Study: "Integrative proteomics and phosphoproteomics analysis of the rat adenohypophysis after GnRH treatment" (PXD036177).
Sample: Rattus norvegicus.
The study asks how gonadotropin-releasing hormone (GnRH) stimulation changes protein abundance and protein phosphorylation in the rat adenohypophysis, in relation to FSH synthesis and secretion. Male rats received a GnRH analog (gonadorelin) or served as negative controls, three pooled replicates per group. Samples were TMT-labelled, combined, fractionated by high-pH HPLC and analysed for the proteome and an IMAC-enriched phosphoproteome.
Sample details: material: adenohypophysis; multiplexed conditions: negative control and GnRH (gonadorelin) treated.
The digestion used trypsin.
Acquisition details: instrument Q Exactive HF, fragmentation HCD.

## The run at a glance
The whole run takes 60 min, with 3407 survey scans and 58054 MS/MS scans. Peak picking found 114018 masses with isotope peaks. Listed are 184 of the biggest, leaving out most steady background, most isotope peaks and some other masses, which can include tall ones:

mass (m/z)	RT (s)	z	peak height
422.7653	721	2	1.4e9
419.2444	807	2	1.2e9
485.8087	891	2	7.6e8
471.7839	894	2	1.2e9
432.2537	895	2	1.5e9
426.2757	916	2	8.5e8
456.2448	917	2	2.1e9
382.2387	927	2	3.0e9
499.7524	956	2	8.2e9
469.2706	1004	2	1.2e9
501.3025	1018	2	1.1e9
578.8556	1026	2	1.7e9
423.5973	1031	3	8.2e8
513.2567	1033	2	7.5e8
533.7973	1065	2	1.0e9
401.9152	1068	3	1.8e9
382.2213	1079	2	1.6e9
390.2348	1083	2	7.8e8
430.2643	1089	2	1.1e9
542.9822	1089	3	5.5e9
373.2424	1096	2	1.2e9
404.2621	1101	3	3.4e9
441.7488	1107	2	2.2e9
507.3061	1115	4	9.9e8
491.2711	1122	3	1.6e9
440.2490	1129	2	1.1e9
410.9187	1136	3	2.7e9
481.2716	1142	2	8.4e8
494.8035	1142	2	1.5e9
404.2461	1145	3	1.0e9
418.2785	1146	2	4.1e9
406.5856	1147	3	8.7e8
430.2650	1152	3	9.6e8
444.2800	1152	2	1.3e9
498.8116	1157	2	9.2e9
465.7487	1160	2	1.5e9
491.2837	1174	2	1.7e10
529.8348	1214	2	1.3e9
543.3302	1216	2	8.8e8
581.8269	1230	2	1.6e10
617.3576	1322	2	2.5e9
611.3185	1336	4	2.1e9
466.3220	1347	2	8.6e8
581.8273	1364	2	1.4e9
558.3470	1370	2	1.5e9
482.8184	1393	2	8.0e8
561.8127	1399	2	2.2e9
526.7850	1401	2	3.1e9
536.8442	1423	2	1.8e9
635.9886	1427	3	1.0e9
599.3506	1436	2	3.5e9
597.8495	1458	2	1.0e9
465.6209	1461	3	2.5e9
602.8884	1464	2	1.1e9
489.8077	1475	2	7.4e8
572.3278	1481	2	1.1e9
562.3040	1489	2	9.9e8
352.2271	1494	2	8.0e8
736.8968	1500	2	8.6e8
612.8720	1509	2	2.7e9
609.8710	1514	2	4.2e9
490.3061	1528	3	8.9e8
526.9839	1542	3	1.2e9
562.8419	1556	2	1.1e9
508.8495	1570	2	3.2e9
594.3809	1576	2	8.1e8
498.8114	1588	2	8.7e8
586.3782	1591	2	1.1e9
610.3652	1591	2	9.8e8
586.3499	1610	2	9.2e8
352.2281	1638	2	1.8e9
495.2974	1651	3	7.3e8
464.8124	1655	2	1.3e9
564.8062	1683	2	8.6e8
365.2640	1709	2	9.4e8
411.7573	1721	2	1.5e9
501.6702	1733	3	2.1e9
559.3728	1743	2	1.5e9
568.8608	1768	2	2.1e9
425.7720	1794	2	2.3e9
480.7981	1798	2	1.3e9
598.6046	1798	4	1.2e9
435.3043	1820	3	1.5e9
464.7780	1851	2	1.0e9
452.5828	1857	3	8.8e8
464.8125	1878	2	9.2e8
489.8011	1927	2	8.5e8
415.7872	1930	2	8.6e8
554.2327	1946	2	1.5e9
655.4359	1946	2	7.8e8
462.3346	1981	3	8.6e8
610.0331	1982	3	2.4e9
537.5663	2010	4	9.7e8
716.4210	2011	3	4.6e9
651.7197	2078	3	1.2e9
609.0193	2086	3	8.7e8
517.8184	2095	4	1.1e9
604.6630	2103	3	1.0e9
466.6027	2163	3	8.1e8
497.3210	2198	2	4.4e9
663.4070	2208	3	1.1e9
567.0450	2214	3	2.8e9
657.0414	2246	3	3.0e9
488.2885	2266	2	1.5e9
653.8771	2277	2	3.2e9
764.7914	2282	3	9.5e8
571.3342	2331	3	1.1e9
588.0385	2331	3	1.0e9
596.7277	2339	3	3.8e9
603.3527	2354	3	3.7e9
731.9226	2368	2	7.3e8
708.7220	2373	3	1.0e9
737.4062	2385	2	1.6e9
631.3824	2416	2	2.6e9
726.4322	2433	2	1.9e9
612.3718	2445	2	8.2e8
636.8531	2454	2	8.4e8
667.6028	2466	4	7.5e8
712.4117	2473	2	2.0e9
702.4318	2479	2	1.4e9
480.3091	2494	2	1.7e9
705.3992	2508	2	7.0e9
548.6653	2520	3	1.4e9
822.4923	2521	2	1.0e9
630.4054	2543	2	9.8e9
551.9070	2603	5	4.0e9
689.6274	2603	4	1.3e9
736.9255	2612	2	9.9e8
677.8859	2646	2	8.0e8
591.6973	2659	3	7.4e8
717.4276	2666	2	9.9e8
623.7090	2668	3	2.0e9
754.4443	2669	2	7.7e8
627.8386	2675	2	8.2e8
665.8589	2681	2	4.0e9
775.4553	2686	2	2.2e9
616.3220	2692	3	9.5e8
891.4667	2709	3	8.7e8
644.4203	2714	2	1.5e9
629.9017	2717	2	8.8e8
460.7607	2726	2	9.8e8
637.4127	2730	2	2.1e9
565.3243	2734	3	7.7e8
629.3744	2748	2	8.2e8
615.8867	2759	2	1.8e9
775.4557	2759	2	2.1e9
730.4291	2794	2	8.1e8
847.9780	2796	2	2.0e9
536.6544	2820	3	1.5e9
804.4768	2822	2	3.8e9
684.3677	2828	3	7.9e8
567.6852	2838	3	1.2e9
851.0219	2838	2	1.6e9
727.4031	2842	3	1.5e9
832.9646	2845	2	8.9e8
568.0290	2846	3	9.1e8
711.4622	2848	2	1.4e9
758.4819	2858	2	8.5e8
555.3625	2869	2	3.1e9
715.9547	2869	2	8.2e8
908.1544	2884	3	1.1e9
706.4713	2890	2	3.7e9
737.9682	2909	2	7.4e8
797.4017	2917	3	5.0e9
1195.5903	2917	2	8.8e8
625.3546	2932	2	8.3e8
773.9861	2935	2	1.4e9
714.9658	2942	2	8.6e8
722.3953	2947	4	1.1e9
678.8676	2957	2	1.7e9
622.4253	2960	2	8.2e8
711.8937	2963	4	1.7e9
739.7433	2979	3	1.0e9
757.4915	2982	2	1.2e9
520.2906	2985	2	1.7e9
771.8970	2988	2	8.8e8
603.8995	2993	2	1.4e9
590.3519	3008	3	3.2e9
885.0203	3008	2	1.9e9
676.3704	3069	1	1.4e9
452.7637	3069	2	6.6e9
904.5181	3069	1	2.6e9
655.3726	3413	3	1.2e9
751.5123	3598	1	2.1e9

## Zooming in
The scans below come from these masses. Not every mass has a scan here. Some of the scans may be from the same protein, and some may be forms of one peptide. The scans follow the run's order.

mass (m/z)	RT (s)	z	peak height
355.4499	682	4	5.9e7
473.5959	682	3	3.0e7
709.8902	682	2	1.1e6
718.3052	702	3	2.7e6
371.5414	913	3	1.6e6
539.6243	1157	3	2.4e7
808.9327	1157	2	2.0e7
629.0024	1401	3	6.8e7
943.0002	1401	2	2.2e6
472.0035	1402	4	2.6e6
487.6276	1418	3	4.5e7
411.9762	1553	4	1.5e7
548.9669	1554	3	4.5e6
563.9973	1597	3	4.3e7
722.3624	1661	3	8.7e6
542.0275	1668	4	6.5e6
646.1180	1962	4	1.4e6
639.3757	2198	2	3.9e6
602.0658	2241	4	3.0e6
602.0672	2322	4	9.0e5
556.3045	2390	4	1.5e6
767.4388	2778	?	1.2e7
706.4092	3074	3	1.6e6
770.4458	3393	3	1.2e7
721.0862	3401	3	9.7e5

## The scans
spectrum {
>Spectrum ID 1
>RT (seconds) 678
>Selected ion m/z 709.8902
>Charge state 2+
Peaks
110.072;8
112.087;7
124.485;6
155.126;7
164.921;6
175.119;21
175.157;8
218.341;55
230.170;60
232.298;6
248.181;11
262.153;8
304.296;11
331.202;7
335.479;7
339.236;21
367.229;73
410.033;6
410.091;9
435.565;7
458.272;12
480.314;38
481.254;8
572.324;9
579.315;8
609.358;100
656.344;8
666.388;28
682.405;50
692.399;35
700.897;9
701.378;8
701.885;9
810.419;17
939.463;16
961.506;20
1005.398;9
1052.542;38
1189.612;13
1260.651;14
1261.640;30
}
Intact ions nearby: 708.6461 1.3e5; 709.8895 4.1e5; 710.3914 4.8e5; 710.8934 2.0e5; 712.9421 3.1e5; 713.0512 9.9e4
Best candidate: (+229.16)-HLETHNPVSR - 0.99
From: Laminin subunit alpha-5 (Lama5, F1MAN8)
Explained peaks:
mz,ion
110.072,immonium H
112.087,immonium R-17
175.119,y1
230.170,cleaved tag
262.153,y2
339.236,a1
367.229,b1
458.272,y4
480.314,b2
481.254,b6^2
572.324,y5
579.315,b8^2
609.358,b3
692.399,b4-18
701.378,p-17^2
701.885,p-17^2+i
810.419,y7
939.463,y8
961.506,b6
1052.542,y9

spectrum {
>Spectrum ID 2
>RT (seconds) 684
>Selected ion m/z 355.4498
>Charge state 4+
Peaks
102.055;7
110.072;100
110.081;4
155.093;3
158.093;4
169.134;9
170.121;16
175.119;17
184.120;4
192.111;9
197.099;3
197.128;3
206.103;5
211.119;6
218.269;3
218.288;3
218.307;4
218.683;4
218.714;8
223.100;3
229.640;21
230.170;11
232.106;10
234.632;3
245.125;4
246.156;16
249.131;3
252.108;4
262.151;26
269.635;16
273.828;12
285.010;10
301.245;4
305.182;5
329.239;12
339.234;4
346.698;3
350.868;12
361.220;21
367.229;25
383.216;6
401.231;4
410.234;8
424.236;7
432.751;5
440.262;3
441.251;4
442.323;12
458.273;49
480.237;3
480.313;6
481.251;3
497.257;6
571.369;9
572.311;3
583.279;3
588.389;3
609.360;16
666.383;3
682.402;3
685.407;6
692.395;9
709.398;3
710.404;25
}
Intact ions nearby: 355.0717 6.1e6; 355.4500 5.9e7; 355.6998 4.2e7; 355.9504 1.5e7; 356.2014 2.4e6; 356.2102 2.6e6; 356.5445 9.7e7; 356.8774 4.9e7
The same neutral mass as scan 1, in a different charge state and at about the same time. Shared peaks include that scan's b1, b2, b3, y1, y2, y4 and y5.
Best candidate: (+229.16)-HLETHNPVSR - 0.99
From: Laminin subunit alpha-5 (Lama5, F1MAN8)
Explained peaks:
mz,ion
102.055,immonium E
110.072,immonium H
158.093,y1-17
169.134,int(PV-28)
175.119,y1
184.120,b1^2
197.128,int(PV)
229.640,y4^2
230.170,cleaved tag
245.125,y2-17
252.108,int(HN)
262.151,y2
305.182,b3^2
339.234,a1
346.698,b4-18^2
361.220,y3
367.229,b1
424.236,b5^2
440.262,y4-18
441.251,y4-17
458.273,y4
480.313,b2
572.311,y5
609.360,b3
692.395,b4-18
710.404,b4

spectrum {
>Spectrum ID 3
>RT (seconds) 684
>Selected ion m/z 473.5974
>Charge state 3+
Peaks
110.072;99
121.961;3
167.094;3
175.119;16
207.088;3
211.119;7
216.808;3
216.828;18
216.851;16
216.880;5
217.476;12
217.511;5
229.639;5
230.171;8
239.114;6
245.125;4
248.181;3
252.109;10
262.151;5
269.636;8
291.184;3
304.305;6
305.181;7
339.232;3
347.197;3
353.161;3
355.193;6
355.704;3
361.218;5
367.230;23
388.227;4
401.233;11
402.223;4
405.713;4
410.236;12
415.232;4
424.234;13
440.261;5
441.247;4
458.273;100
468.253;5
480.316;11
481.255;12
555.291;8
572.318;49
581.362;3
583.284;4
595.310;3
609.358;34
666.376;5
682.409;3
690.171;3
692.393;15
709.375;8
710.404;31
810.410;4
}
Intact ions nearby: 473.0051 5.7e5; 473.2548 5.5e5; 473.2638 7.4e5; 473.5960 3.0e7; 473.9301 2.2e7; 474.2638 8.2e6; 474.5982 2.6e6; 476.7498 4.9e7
The same neutral mass as scan 2, in a different charge state and at about the same time. Shared peaks include that scan's b4, b5^2, y1, y2, y3, y4, y4^2 and y5.
Best candidate: (+229.16)-HLETHNPVSR - 0.99
From: Laminin subunit alpha-5 (Lama5, F1MAN8)
Explained peaks:
mz,ion
110.072,immonium H
175.119,y1
211.119,int(TH-28)
229.639,y4^2
230.171,cleaved tag
239.114,int(TH)
245.125,y2-17
252.109,int(HN)
262.151,y2
305.181,b3^2
339.232,a1
355.193,y6^2
355.704,b4^2
361.218,y3
367.230,b1
405.713,y7^2
415.232,b5-18^2
424.234,b5^2
440.261,y4-18
441.247,y4-17
458.273,y4
480.316,b2
481.255,b6^2
555.291,y5-17
572.318,y5
581.362,a3
609.358,b3
682.409,a4
692.393,b4-18
709.375,y6
710.404,b4
810.410,y7

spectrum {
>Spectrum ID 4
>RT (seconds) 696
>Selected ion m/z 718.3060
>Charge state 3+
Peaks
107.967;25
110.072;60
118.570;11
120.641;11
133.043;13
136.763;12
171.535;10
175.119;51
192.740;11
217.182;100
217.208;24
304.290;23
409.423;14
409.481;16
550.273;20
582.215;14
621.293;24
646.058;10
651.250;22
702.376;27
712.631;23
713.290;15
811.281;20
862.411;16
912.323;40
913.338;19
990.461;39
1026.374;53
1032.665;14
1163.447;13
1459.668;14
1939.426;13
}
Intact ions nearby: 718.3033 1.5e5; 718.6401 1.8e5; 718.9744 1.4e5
Best candidate: (+229.16)-LQC(+57.02)AC(+57.02)QHNTC(+57.02)GGSC(+57.02)DR - 0.99
From: Laminin subunit alpha-5 (Lama5, F1MAN8)
Explained peaks:
mz,ion
110.072,immonium H
133.043,immonium C(cam)
175.119,y1
582.215,y10^2
621.293,b8^2
651.250,y6
702.376,b4
712.631,p-17^3
811.281,y7
862.411,b5
912.323,y8
990.461,b6
1026.374,y9
1163.447,y10

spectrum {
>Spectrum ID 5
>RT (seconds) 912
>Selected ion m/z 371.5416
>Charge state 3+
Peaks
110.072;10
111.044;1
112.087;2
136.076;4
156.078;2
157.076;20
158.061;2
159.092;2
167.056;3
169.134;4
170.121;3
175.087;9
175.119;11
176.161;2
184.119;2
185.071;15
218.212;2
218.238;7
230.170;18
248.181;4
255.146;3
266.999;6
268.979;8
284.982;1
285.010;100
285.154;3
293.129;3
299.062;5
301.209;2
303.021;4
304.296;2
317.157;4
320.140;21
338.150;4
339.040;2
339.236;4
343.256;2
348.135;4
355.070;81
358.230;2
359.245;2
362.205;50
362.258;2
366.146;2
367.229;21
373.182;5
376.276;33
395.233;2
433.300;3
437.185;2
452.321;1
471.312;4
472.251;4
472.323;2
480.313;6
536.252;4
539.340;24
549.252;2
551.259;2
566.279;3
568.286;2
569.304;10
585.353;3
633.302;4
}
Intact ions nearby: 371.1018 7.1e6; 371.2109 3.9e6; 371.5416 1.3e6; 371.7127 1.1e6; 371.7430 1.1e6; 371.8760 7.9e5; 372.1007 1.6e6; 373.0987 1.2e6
Best candidate: (+229.16)-HLPVM(+15.99)DR - 0.90
From: C2 calcium-dependent domain containing 5 (C2cd5, A0ABK0LND7)
Explained peaks:
mz,ion
110.072,immonium H
112.087,immonium R-17
175.119,y1
184.119,b1^2
230.170,cleaved tag
285.154,y5-64^2
317.157,y5^2
339.236,a1
367.229,b1
373.182,y3-64
437.185,y3
452.321,a2
472.251,y4-64
480.313,b2
536.252,y4
569.304,y5-64
633.302,y5

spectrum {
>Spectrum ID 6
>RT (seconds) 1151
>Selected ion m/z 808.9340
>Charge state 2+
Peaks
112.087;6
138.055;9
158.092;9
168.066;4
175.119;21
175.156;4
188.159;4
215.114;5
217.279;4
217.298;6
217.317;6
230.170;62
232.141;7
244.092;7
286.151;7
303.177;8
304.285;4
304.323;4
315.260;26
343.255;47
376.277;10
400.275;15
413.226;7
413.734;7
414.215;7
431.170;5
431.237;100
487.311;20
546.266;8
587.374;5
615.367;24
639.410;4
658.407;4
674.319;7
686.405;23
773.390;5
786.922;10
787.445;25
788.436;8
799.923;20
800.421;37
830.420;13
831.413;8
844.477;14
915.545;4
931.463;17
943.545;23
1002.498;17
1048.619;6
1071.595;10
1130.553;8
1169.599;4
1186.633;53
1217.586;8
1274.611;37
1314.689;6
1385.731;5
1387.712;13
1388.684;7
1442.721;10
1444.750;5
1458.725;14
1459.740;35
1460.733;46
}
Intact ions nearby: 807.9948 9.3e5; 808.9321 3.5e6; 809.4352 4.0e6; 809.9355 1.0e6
Best candidate: (+229.16)-LGSQATGVQDQAGR - 0.99
From: Laminin subunit alpha-5 (Lama5, F1MAN8)
Explained peaks:
mz,ion
112.087,immonium R-17
158.092,y1-17
175.119,y1
215.114,y2-17
230.170,cleaved tag
232.141,y2
244.092,int(QD)
286.151,y3-17
303.177,y3
315.260,a1
343.255,b1
400.275,b2
413.226,y4-18
414.215,y4-17
431.237,y4
487.311,b3
546.266,y5
587.374,a4
615.367,b4
658.407,a5
674.319,y6
686.405,b5
773.390,y7
787.445,b6
799.923,p-18^2
800.421,p-17^2
830.420,y8
844.477,b7
915.545,a8
931.463,y9
943.545,b8
1002.498,y10
1071.595,b9
1130.553,y11
1169.599,b10-17
1186.633,b10
1217.586,y12
1274.611,y13
1314.689,b11
1385.731,b12

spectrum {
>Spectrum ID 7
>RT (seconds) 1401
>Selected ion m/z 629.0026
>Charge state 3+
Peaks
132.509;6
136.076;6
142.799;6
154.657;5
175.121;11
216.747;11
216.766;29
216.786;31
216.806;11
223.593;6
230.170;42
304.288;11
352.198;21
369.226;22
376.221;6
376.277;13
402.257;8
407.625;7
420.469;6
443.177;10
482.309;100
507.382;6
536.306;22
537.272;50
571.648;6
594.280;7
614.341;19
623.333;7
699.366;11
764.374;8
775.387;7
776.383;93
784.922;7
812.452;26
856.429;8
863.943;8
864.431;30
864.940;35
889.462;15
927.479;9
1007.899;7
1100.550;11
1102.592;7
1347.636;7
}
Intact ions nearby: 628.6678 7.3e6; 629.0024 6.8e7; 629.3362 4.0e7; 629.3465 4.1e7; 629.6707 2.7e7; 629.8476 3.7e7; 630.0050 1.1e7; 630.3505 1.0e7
Best candidate: (+229.16)-SASRPTEDLYC(+57.02)K(+229.16) - 0.90
From: Laminin subunit alpha-5 (Lama5, F1MAN8)
Explained peaks:
mz,ion
136.076,immonium Y
230.170,cleaved tag
376.277,y1
443.177,int(PTED)
536.306,y2
537.272,b8^2
614.341,b4-17
623.333,p-17^3
699.366,y3
776.383,y11-17^2
812.452,y4
927.479,y5
Probably mixed in: (+229.16)-TAVC(+57.02)DIPPR, charge 2, m/z 629.35; its peaks: y1 175.121, y3 369.226, b2 402.257, y4 482.309, y7 856.429, b6 889.462

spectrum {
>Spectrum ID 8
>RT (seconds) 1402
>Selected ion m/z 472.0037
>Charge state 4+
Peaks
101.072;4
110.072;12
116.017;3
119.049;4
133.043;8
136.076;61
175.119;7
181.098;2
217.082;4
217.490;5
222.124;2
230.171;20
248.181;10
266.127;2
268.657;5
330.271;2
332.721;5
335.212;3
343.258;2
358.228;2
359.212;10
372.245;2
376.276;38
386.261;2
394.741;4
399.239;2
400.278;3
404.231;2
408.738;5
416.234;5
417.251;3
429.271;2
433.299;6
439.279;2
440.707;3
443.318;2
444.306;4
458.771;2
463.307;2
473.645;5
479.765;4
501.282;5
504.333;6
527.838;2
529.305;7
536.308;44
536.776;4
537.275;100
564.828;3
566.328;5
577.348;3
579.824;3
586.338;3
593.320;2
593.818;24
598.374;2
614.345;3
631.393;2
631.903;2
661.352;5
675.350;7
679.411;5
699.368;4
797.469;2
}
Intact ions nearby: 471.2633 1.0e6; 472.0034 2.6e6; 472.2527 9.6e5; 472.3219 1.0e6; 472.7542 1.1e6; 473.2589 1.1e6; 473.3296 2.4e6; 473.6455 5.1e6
Same neutral mass as scan 7, in a different charge state and at about the same time. Shared peaks include that scan's b8^2, y1, y2 and y3.
Best candidate: (+229.16)-SASRPTEDLYC(+57.02)K(+229.16) - 0.90
From: Laminin subunit alpha-5 (Lama5, F1MAN8)
Explained peaks:
mz,ion
133.043,immonium C(cam)
136.076,immonium Y
230.171,cleaved tag
268.657,y2^2
376.276,y1
479.765,b7^2
536.308,y2
537.275,b8^2
593.818,b9^2
614.345,b4-17
675.350,b10^2
699.368,y3

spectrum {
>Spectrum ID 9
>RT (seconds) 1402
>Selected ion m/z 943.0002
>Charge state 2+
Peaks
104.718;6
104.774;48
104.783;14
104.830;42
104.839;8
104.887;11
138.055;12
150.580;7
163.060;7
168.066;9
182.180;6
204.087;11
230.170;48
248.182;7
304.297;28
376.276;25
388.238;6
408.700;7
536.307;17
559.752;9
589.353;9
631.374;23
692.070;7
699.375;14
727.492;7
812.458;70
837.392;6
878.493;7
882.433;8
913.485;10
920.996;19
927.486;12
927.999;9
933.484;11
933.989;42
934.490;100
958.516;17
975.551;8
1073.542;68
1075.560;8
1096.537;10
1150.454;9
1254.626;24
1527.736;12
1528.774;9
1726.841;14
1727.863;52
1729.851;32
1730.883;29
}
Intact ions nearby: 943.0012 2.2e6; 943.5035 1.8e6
The same neutral mass as scan 7, at another charge and at about the same time. The peaks in common include that scan's y1, y2, y3, y4 and y5.
Best candidate: (+229.16)-SASRPTEDLYC(+57.02)K(+229.16) - 0.99
From: Laminin subunit alpha-5 (Lama5, F1MAN8)
Explained peaks:
mz,ion
230.170,cleaved tag
376.276,y1
388.238,b2
536.307,y2
631.374,b4
699.375,y3
812.458,y4
927.486,y5
933.989,p-18^2
934.490,p-17^2
958.516,b7
1073.542,b8
1254.626,y8

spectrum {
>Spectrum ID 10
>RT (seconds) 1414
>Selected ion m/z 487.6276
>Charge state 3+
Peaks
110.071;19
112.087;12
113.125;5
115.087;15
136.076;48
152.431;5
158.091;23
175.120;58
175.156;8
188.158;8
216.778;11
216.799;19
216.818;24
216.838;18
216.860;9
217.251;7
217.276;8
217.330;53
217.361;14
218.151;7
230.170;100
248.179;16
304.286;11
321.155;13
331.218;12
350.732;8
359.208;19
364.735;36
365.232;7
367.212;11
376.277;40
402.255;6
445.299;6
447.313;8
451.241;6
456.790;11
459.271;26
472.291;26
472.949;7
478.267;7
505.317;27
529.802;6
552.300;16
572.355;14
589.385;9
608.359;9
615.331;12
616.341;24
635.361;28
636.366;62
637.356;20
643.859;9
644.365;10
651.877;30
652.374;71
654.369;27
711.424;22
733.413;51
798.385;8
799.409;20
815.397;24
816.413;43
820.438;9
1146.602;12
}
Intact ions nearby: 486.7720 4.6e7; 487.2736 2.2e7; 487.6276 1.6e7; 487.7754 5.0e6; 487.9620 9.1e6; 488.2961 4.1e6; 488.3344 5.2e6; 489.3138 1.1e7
Best candidate: (+229.16)-TAGLRPMEK(+229.16) - 0.99
From: Glycylpeptide N-tetradecanoyltransferase 1 (Nmt1, Q8K1Q0)
Explained peaks:
mz,ion
112.087,immonium R-17
230.170,cleaved tag
331.218,b1
364.735,b5^2
367.212,y4^2
376.277,y1
402.255,b2
459.271,b3
505.317,y2
572.355,b4
636.366,y3
711.424,b5-17
733.413,y4

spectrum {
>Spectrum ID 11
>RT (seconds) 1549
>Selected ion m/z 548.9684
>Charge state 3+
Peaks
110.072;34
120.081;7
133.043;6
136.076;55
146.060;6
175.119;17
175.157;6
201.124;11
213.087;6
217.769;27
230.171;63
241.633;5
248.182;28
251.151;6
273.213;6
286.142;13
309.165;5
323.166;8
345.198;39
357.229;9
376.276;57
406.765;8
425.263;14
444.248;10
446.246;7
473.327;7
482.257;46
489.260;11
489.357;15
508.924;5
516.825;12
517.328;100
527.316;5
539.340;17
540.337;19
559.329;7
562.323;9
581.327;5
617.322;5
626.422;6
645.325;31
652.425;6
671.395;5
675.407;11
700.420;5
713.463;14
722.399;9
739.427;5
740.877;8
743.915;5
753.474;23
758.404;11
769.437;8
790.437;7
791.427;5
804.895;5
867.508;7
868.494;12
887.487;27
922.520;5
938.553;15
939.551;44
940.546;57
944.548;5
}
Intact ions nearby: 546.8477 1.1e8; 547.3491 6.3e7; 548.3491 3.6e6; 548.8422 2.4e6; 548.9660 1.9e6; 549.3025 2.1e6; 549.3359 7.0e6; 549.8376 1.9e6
Best candidate: (+229.16)-DHYLPDLHHIR - 0.99
From: Laminin subunit alpha-5 (Lama5, F1MAN8)
Explained peaks:
mz,ion
110.072,immonium H
136.076,immonium Y
175.119,y1
230.171,cleaved tag
241.633,b2^2
323.166,b3^2
345.198,b1
425.263,y3
444.248,y7^2
482.257,b2
562.323,y4
617.322,a3
645.325,b3
675.407,y5
758.404,b4
790.437,y6
887.487,y7

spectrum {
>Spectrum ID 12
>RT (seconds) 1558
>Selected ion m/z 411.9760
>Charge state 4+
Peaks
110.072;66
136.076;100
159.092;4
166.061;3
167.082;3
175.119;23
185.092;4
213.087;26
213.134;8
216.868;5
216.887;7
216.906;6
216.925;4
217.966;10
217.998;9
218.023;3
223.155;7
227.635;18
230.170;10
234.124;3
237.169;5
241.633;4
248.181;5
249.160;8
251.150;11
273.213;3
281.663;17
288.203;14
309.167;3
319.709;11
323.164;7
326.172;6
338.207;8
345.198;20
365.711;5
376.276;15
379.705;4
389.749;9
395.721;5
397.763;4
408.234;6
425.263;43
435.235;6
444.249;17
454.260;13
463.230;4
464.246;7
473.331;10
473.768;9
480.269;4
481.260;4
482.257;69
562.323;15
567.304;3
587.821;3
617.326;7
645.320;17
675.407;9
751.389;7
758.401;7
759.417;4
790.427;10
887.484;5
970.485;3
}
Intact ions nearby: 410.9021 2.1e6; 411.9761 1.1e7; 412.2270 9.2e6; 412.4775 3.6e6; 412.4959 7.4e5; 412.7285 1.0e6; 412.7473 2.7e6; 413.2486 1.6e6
Same neutral mass as scan 11, at another charge and at about the same time. Recurring here: that scan's b4, y1, y3, y4, y5, y6, y7 and y7^2.
Best candidate: (+229.16)-DHYLPDLHHIR - 0.99
From: Laminin subunit alpha-5 (Lama5, F1MAN8)
Explained peaks:
mz,ion
110.072,immonium H
136.076,immonium Y
175.119,y1
185.092,int(PD-28)
213.087,int(PD)
213.134,y3^2
223.155,int(LH-28)
230.170,cleaved tag
241.633,b2^2
251.150,int(LH)
281.663,y4^2
288.203,y2
323.164,b3^2
326.172,int(LPD)
338.207,y5^2
345.198,b1
379.705,b4^2
395.721,y6^2
408.234,y3-17
425.263,y3
444.249,y7^2
454.260,a2
463.230,int(PDLH)
464.246,b2-18
482.257,b2
562.323,y4
617.326,a3
645.320,b3
675.407,y5
758.401,b4
790.427,y6
887.484,y7
970.485,b6

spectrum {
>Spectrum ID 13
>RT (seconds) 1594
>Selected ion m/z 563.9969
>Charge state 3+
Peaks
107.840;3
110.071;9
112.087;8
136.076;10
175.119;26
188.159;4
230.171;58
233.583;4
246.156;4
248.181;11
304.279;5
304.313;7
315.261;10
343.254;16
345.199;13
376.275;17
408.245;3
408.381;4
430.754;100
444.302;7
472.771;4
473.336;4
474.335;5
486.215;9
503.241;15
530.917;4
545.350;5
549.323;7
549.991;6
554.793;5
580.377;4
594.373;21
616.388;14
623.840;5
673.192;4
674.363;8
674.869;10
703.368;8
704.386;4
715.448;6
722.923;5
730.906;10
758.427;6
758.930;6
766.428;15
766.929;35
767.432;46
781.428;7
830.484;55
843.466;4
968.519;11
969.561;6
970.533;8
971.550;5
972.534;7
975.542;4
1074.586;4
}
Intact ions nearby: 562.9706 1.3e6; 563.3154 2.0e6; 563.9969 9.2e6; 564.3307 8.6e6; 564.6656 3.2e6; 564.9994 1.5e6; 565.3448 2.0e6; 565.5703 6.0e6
Best candidate: (+229.16)-LTTAVDK(+229.16)PC(+57.02)AR - 0.99
From: Laminin subunit alpha-5 (Lama5, F1MAN8)
Explained peaks:
mz,ion
112.087,immonium R-17
175.119,y1
230.171,cleaved tag
246.156,y2
315.261,a1
343.254,b1
430.754,y5^2
444.302,b2
486.215,y4-17
503.241,y4
545.350,b3
594.373,b7^2
616.388,b4
623.840,y9^2
674.363,y10^2
674.869,y10^2+i
715.448,b5
722.923,b9^2
758.427,b10^2
758.930,b10^2+i
830.484,b6
843.466,y5-17
1074.586,y7

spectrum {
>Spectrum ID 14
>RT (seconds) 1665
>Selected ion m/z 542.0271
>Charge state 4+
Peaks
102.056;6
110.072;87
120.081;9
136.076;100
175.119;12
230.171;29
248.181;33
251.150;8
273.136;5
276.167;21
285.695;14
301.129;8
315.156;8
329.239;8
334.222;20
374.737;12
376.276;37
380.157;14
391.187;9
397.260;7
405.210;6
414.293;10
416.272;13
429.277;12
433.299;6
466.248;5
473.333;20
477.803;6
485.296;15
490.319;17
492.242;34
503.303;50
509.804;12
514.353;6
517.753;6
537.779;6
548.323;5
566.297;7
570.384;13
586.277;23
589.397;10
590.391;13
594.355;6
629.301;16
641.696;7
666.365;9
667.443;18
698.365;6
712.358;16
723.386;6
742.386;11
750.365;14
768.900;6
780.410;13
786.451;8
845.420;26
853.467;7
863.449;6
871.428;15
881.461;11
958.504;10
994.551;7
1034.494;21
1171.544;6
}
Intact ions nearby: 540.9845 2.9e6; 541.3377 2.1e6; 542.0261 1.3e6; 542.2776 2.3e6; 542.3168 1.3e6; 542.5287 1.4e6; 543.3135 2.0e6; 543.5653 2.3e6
Best candidate: (+229.16)-VSSYGGTLHYELHSETR - 0.99
From: Laminin subunit alpha-5 (Lama5, F1MAN8)
Explained peaks:
mz,ion
102.056,immonium E
110.072,immonium H
136.076,immonium Y
175.119,y1
230.171,cleaved tag
251.150,int(LH)
273.136,int(HY-28)
276.167,y2
301.129,int(HY)
315.156,y5^2
329.239,b1
391.187,y9^3
405.210,y3
416.272,b2
485.296,b3-18
492.242,y4
503.303,b3
517.753,y8^2
566.297,b9^2
586.277,y9^2
629.301,y5
666.365,b4
712.358,b11^2
723.386,b5
742.386,y6
750.365,y13^2
768.900,b12^2
780.410,b6
853.467,a7
863.449,b7-18
871.428,y7
881.461,b7
994.551,b8
1034.494,y8
1171.544,y9

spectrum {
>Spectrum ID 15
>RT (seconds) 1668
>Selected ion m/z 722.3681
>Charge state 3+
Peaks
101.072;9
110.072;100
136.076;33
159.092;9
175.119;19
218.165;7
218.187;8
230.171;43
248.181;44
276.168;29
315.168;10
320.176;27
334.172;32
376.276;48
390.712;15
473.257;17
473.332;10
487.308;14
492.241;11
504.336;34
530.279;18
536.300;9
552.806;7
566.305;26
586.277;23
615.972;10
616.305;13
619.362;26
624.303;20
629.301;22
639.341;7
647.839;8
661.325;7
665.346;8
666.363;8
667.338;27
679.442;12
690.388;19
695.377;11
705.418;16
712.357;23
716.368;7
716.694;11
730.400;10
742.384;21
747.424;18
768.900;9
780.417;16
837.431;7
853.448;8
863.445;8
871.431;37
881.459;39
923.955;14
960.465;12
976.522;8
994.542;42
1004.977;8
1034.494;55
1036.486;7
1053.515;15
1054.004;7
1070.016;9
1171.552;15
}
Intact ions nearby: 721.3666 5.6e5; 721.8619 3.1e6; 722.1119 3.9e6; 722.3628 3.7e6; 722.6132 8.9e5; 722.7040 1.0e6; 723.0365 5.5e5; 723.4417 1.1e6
Same neutral mass as scan 14, at another charge and at about the same time. Shared peaks include scan 14's y2, y4, y5, y6, y7, y8, y9 and y9^2.
Best candidate: (+229.16)-VSSYGGTLHYELHSETR - 0.99
From: Laminin subunit alpha-5 (Lama5, F1MAN8)
Explained peaks:
mz,ion
110.072,immonium H
136.076,immonium Y
175.119,y1
230.171,cleaved tag
276.168,y2
492.241,y4
566.305,b9^2
586.277,y9^2
629.301,y5
647.839,b10^2
666.363,b4
712.357,b11^2
716.368,p-18^3
716.694,p-17^3
742.384,y6
768.900,b12^2
780.417,b6
837.431,b13^2
863.445,b7-18
871.431,y7
881.459,b7
994.542,b8
1034.494,y8
1171.552,y9

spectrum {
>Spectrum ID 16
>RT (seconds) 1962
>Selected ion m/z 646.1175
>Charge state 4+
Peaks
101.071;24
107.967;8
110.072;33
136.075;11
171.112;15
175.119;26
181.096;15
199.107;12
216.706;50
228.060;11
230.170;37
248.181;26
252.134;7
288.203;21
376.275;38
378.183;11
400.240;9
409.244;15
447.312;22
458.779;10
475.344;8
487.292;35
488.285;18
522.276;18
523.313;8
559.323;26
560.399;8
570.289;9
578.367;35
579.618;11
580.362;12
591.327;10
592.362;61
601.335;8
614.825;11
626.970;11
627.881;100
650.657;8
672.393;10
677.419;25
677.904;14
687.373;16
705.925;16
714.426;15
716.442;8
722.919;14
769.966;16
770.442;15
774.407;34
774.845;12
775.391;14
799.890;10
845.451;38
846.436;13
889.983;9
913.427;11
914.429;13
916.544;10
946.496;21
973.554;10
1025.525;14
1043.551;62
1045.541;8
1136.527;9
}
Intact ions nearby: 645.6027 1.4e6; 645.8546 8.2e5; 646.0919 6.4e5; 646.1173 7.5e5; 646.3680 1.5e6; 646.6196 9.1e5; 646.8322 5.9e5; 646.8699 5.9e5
Best candidate: (+229.16)-HVIHTVGPIAVGQPTASQAAELR - 0.99
From: ADP-ribose glycohydrolase MACROD1 (Macrod1, Q8K4G6)
Explained peaks:
mz,ion
101.071,immonium Q
110.072,immonium H
171.112,int(AV)
175.119,y1
181.096,int(PT-18)
199.107,int(PT)
230.170,cleaved tag
288.203,y2
400.240,b5-18^2
409.244,b5^2
458.779,b6^2
487.292,b7^2
488.285,y4
522.276,y10^2
559.323,y5
592.362,b9^2
614.825,y12^2
627.881,b10^2
677.419,b11^2
687.373,y6
705.925,b12^2
716.442,b4
769.966,b13^2
774.407,y7
845.451,y8
916.544,b6
946.496,y9
1025.525,y10-18
1043.551,y10

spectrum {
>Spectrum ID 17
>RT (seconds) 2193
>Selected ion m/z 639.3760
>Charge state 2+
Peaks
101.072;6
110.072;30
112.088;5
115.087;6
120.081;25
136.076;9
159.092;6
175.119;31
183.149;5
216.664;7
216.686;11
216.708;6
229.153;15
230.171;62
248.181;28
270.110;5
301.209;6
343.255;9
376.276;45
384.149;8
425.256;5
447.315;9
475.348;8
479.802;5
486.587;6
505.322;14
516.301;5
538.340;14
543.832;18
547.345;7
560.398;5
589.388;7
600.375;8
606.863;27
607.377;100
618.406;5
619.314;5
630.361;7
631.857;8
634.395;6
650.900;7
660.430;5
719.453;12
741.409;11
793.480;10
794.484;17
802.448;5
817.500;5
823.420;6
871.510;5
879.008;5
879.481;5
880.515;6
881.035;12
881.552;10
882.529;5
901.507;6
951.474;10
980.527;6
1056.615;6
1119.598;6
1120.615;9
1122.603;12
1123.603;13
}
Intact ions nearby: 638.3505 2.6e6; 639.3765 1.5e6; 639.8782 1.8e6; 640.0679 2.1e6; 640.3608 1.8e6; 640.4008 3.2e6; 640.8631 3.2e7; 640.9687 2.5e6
Best candidate: (+229.16)-FVAIGPSTTR - 0.90
From: Uroporphyrinogen III synthase (Uros, Q5XIF2)
Explained peaks:
mz,ion
112.088,immonium R-17
120.081,immonium F
175.119,y1
230.171,cleaved tag
547.345,b3
660.430,b4
802.448,y8
901.507,y9

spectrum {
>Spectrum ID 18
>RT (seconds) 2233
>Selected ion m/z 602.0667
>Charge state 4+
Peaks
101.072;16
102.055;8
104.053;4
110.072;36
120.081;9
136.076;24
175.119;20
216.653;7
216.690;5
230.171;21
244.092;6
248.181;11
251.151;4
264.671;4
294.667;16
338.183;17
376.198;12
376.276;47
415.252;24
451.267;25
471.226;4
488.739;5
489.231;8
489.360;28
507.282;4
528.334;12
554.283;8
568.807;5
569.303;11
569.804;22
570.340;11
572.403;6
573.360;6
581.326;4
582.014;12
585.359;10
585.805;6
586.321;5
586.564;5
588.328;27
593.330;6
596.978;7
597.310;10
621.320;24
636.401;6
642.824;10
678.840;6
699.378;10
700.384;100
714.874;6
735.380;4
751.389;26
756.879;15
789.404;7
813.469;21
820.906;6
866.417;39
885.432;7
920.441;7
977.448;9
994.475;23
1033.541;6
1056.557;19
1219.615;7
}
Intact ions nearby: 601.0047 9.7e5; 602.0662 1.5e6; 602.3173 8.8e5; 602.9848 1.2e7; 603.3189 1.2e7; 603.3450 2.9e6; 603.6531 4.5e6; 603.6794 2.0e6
Best candidate: (+229.16)-YNNPAMLHNIDQEM(+15.99)LK(+229.16) - 0.99
From: COP9 signalosome complex subunit 3 (Cops3, Q68FW9)
Explained peaks:
mz,ion
101.072,immonium Q
102.055,immonium E
104.053,immonium M
110.072,immonium H
136.076,immonium Y
230.171,cleaved tag
376.276,y1
489.360,y2
507.282,b2
572.403,y3-64
585.805,b8^2
593.330,a3
621.320,b3
636.401,y3
642.824,b9^2
756.879,b11^2
789.404,b5
820.906,b12^2
885.432,b13^2
920.441,b6
1033.541,b7

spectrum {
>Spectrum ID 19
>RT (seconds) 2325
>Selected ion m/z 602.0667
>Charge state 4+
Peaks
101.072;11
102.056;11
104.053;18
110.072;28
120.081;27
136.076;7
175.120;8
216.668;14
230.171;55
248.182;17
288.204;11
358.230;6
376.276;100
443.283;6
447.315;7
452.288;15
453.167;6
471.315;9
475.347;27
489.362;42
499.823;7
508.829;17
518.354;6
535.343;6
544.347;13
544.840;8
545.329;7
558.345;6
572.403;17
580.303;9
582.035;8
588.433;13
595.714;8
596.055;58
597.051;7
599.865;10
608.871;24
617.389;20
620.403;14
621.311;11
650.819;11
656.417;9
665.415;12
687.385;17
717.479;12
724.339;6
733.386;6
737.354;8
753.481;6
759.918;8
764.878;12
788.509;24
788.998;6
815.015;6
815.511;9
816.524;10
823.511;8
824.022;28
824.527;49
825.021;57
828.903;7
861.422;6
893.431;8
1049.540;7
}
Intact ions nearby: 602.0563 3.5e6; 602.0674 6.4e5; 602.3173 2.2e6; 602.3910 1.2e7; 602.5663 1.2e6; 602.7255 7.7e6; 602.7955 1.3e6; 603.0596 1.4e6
The same precursor as scan 18, but 2 min later. A modification may sit on another residue here, which would move the fragments between the two sites. Shared peaks include scan 18's b3, y1 and y2.
Best candidate: (+229.16)-YNNPAM(+15.99)LHNIDQEMLK(+229.16) - 0.99
From: COP9 signalosome complex subunit 3 (Cops3, Q68FW9)
Explained peaks:
mz,ion
101.072,immonium Q
102.056,immonium E
104.053,immonium M
110.072,immonium H
136.076,immonium Y
230.171,cleaved tag
376.276,y1
489.362,y2
620.403,y3
621.311,b3
650.819,b9^2
764.878,b11^2
828.903,b12^2
893.431,b13^2
1049.540,b7

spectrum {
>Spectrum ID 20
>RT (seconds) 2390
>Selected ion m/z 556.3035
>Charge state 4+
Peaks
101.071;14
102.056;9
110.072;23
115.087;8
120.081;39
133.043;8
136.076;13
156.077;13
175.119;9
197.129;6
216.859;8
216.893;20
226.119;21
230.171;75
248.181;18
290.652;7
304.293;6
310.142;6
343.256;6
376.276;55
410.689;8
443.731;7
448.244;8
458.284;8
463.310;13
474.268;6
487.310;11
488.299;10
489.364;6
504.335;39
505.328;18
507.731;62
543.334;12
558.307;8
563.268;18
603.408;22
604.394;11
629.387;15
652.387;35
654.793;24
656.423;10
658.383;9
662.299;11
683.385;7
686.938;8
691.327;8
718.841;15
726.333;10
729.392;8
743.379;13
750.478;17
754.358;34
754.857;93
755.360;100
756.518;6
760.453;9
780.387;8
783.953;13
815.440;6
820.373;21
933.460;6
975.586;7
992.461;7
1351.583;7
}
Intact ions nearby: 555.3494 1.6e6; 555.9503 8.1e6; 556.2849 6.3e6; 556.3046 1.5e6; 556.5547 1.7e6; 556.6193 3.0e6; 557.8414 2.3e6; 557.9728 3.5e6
Best candidate: (+229.16)-AM(+15.99)DQEITVNPQFVQK(+229.16) - 0.99
From: COP9 signalosome complex subunit 3 (Cops3, Q68FW9)
Explained peaks:
mz,ion
101.071,immonium Q
102.056,immonium E
120.081,immonium F
230.171,cleaved tag
376.276,y1
448.244,b2
487.310,y2-17
488.299,y6^2
504.335,y2
563.268,b3
603.408,y3
691.327,b4
750.478,y4
820.373,b5
933.460,b6
975.586,y6

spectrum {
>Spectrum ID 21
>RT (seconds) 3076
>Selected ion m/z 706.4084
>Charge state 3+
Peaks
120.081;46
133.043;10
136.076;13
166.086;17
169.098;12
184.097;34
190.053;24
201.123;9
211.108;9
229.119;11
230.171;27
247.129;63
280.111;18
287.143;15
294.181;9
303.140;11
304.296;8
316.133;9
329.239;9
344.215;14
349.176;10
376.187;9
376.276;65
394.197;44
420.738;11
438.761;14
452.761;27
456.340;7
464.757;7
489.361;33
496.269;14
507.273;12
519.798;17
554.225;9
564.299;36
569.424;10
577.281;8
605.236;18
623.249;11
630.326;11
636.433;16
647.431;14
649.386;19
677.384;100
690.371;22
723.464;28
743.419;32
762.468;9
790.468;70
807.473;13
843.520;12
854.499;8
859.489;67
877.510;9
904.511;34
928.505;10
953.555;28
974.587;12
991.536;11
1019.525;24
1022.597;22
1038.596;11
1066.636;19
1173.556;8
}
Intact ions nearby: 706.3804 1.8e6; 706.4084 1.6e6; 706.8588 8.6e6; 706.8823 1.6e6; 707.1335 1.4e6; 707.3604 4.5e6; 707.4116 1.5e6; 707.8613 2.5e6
Best candidate: (+229.16)-PSSELPLLFPC(+57.02)GTIK(+229.16) - 0.99
From: Uroporphyrinogen III synthase (Uros, Q5XIF2)
Explained peaks:
mz,ion
120.081,immonium F
133.043,immonium C(cam)
230.171,cleaved tag
376.276,y1
452.761,y6^2
489.361,y2
630.326,b4
647.431,y4
743.419,b5
807.473,y5
904.511,y6
953.555,b7
1066.636,b8

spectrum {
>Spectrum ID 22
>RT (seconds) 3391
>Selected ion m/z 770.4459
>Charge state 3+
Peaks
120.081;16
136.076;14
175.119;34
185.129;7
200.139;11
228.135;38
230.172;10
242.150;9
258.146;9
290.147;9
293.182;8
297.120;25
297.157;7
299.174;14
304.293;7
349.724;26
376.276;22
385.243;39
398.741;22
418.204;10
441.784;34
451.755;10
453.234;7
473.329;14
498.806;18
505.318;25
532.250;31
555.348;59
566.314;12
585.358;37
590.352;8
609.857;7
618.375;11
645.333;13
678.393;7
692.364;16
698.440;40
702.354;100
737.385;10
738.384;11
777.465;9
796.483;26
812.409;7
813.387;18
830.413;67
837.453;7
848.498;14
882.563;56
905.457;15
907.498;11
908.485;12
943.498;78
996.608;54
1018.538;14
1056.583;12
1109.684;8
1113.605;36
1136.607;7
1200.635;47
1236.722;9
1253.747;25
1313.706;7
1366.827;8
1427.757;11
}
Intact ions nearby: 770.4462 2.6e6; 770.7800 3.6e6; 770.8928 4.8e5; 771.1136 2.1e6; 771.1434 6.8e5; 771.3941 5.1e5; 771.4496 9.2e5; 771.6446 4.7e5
Best candidate: (+229.16)-LNQLAINLSGIIQGINQDR - 0.99
From: Laminin subunit alpha-5 (Lama5, F1MAN8)
Explained peaks:
mz,ion
175.119,y1
185.129,int(LA)
200.139,int(IN-28)
228.135,int(IN)
230.172,cleaved tag
242.150,int(QL)
258.146,int(LSG)
290.147,y2
299.174,int(AIN)
418.204,y3
532.250,y4
585.358,b3
645.333,y5
698.440,b4
702.354,y6
812.409,y7-18
813.387,y7-17
830.413,y7
882.563,b6
943.498,y8
996.608,b7
1056.583,y9
1109.684,b8
1113.605,y10
1200.635,y11
1236.722,b10-17
1253.747,b10
1366.827,b11
1427.757,y13
Probably mixed in: (+229.16)-NVFDEAILAALEPPEPK(+229.16), charge 3, m/z 771.11; its peaks: y1 376.276, y2 473.329, b3 590.352, y5 796.483, b6 905.457, b7 1018.538

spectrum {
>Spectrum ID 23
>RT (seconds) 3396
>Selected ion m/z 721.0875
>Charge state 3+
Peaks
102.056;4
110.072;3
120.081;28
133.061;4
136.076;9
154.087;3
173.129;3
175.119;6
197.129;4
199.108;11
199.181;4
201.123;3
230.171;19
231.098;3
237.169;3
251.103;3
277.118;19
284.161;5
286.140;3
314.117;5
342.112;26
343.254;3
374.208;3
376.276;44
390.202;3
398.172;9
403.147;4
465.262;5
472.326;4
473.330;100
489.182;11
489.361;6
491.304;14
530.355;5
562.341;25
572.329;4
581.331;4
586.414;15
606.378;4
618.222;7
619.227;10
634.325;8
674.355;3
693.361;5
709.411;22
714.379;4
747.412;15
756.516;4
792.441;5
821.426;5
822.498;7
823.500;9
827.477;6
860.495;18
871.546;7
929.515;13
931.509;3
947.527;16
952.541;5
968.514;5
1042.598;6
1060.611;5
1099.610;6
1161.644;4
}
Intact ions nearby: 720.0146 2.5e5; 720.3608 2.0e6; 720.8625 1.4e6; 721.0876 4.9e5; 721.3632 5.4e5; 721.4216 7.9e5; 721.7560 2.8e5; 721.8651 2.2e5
Best candidate: (+229.16)-LMC(+57.02)LLSITEN(+0.98)GLIPK(+229.16) - 0.99
From: Vacuolar protein sorting-associated protein 33B (Vps33b, Q63616)
Explained peaks:
mz,ion
102.056,immonium E
173.129,int(LS-28)
201.123,int(LS)
230.171,cleaved tag
231.098,int(TE)
237.169,y2^2
286.140,int(N(+0.98)GL)
343.254,b1
376.276,y1
403.147,int(TEN(+0.98)G)
473.330,y2
586.414,y3
634.325,b3
747.412,b4
756.516,y5
860.495,b5
871.546,y6
929.515,b6-18
947.527,b6
1042.598,b7-18
1060.611,b7

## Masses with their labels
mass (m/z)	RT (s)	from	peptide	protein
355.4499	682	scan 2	(+229.16)-HLETHNPVSR	Lama5
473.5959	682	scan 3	(+229.16)-HLETHNPVSR	Lama5
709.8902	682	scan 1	(+229.16)-HLETHNPVSR	Lama5
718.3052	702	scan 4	(+229.16)-LQC(+57.02)AC(+57.02)QHNTC(+57.02)GGSC(+57.02)DR	Lama5
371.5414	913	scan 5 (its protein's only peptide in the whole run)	(+229.16)-HLPVM(+15.99)DR	C2cd5 (rests on one peptide)
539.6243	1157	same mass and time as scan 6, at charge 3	(+229.16)-LGSQATGVQDQAGR	Lama5
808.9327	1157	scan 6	(+229.16)-LGSQATGVQDQAGR	Lama5
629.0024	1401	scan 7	(+229.16)-SASRPTEDLYC(+57.02)K(+229.16)	Lama5
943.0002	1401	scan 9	(+229.16)-SASRPTEDLYC(+57.02)K(+229.16)	Lama5
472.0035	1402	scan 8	(+229.16)-SASRPTEDLYC(+57.02)K(+229.16)	Lama5
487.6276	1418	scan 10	(+229.16)-TAGLRPMEK(+229.16)	Nmt1
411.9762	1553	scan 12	(+229.16)-DHYLPDLHHIR	Lama5
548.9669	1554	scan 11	(+229.16)-DHYLPDLHHIR	Lama5
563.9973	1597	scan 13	(+229.16)-LTTAVDK(+229.16)PC(+57.02)AR	Lama5
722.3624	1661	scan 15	(+229.16)-VSSYGGTLHYELHSETR	Lama5
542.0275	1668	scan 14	(+229.16)-VSSYGGTLHYELHSETR	Lama5
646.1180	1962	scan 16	(+229.16)-HVIHTVGPIAVGQPTASQAAELR	Macrod1
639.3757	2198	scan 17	(+229.16)-FVAIGPSTTR	Uros
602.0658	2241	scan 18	(+229.16)-YNNPAMLHNIDQEM(+15.99)LK(+229.16)	Cops3
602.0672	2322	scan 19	(+229.16)-YNNPAM(+15.99)LHNIDQEMLK(+229.16)	Cops3
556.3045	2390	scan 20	(+229.16)-AM(+15.99)DQEITVNPQFVQK(+229.16)	Cops3
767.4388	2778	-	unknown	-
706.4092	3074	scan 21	(+229.16)-PSSELPLLFPC(+57.02)GTIK(+229.16)	Uros
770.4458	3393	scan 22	(+229.16)-LNQLAINLSGIIQGINQDR	Lama5
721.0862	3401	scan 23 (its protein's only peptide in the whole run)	(+229.16)-LMC(+57.02)LLSITEN(+0.98)GLIPK(+229.16)	Vps33b (rests on one peptide)

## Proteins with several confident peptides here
- Scans 1, 2, 3, 4, 6, 7, 8, 9, 11, 12, 13, 14, 15 and 22: 8 peptides of Laminin subunit alpha-5 (Lama5, F1MAN8). These scans cover residues 76-87, 324-339, 869-879, 1705-1721, 1771-1780, 2251-2264, 2493-2511 and 2921-2931 of its 3713 residues.
- Scans 17 and 21: 2 peptides of Uroporphyrinogen III synthase (Uros, Q5XIF2). These scans cover residues 141-155 and 229-238 of its 273 residues.
- Scans 18, 19 and 20: 2 peptides of COP9 signalosome complex subunit 3 (Cops3, Q68FW9). These scans cover residues 367-382 and 392-406 of its 423 residues.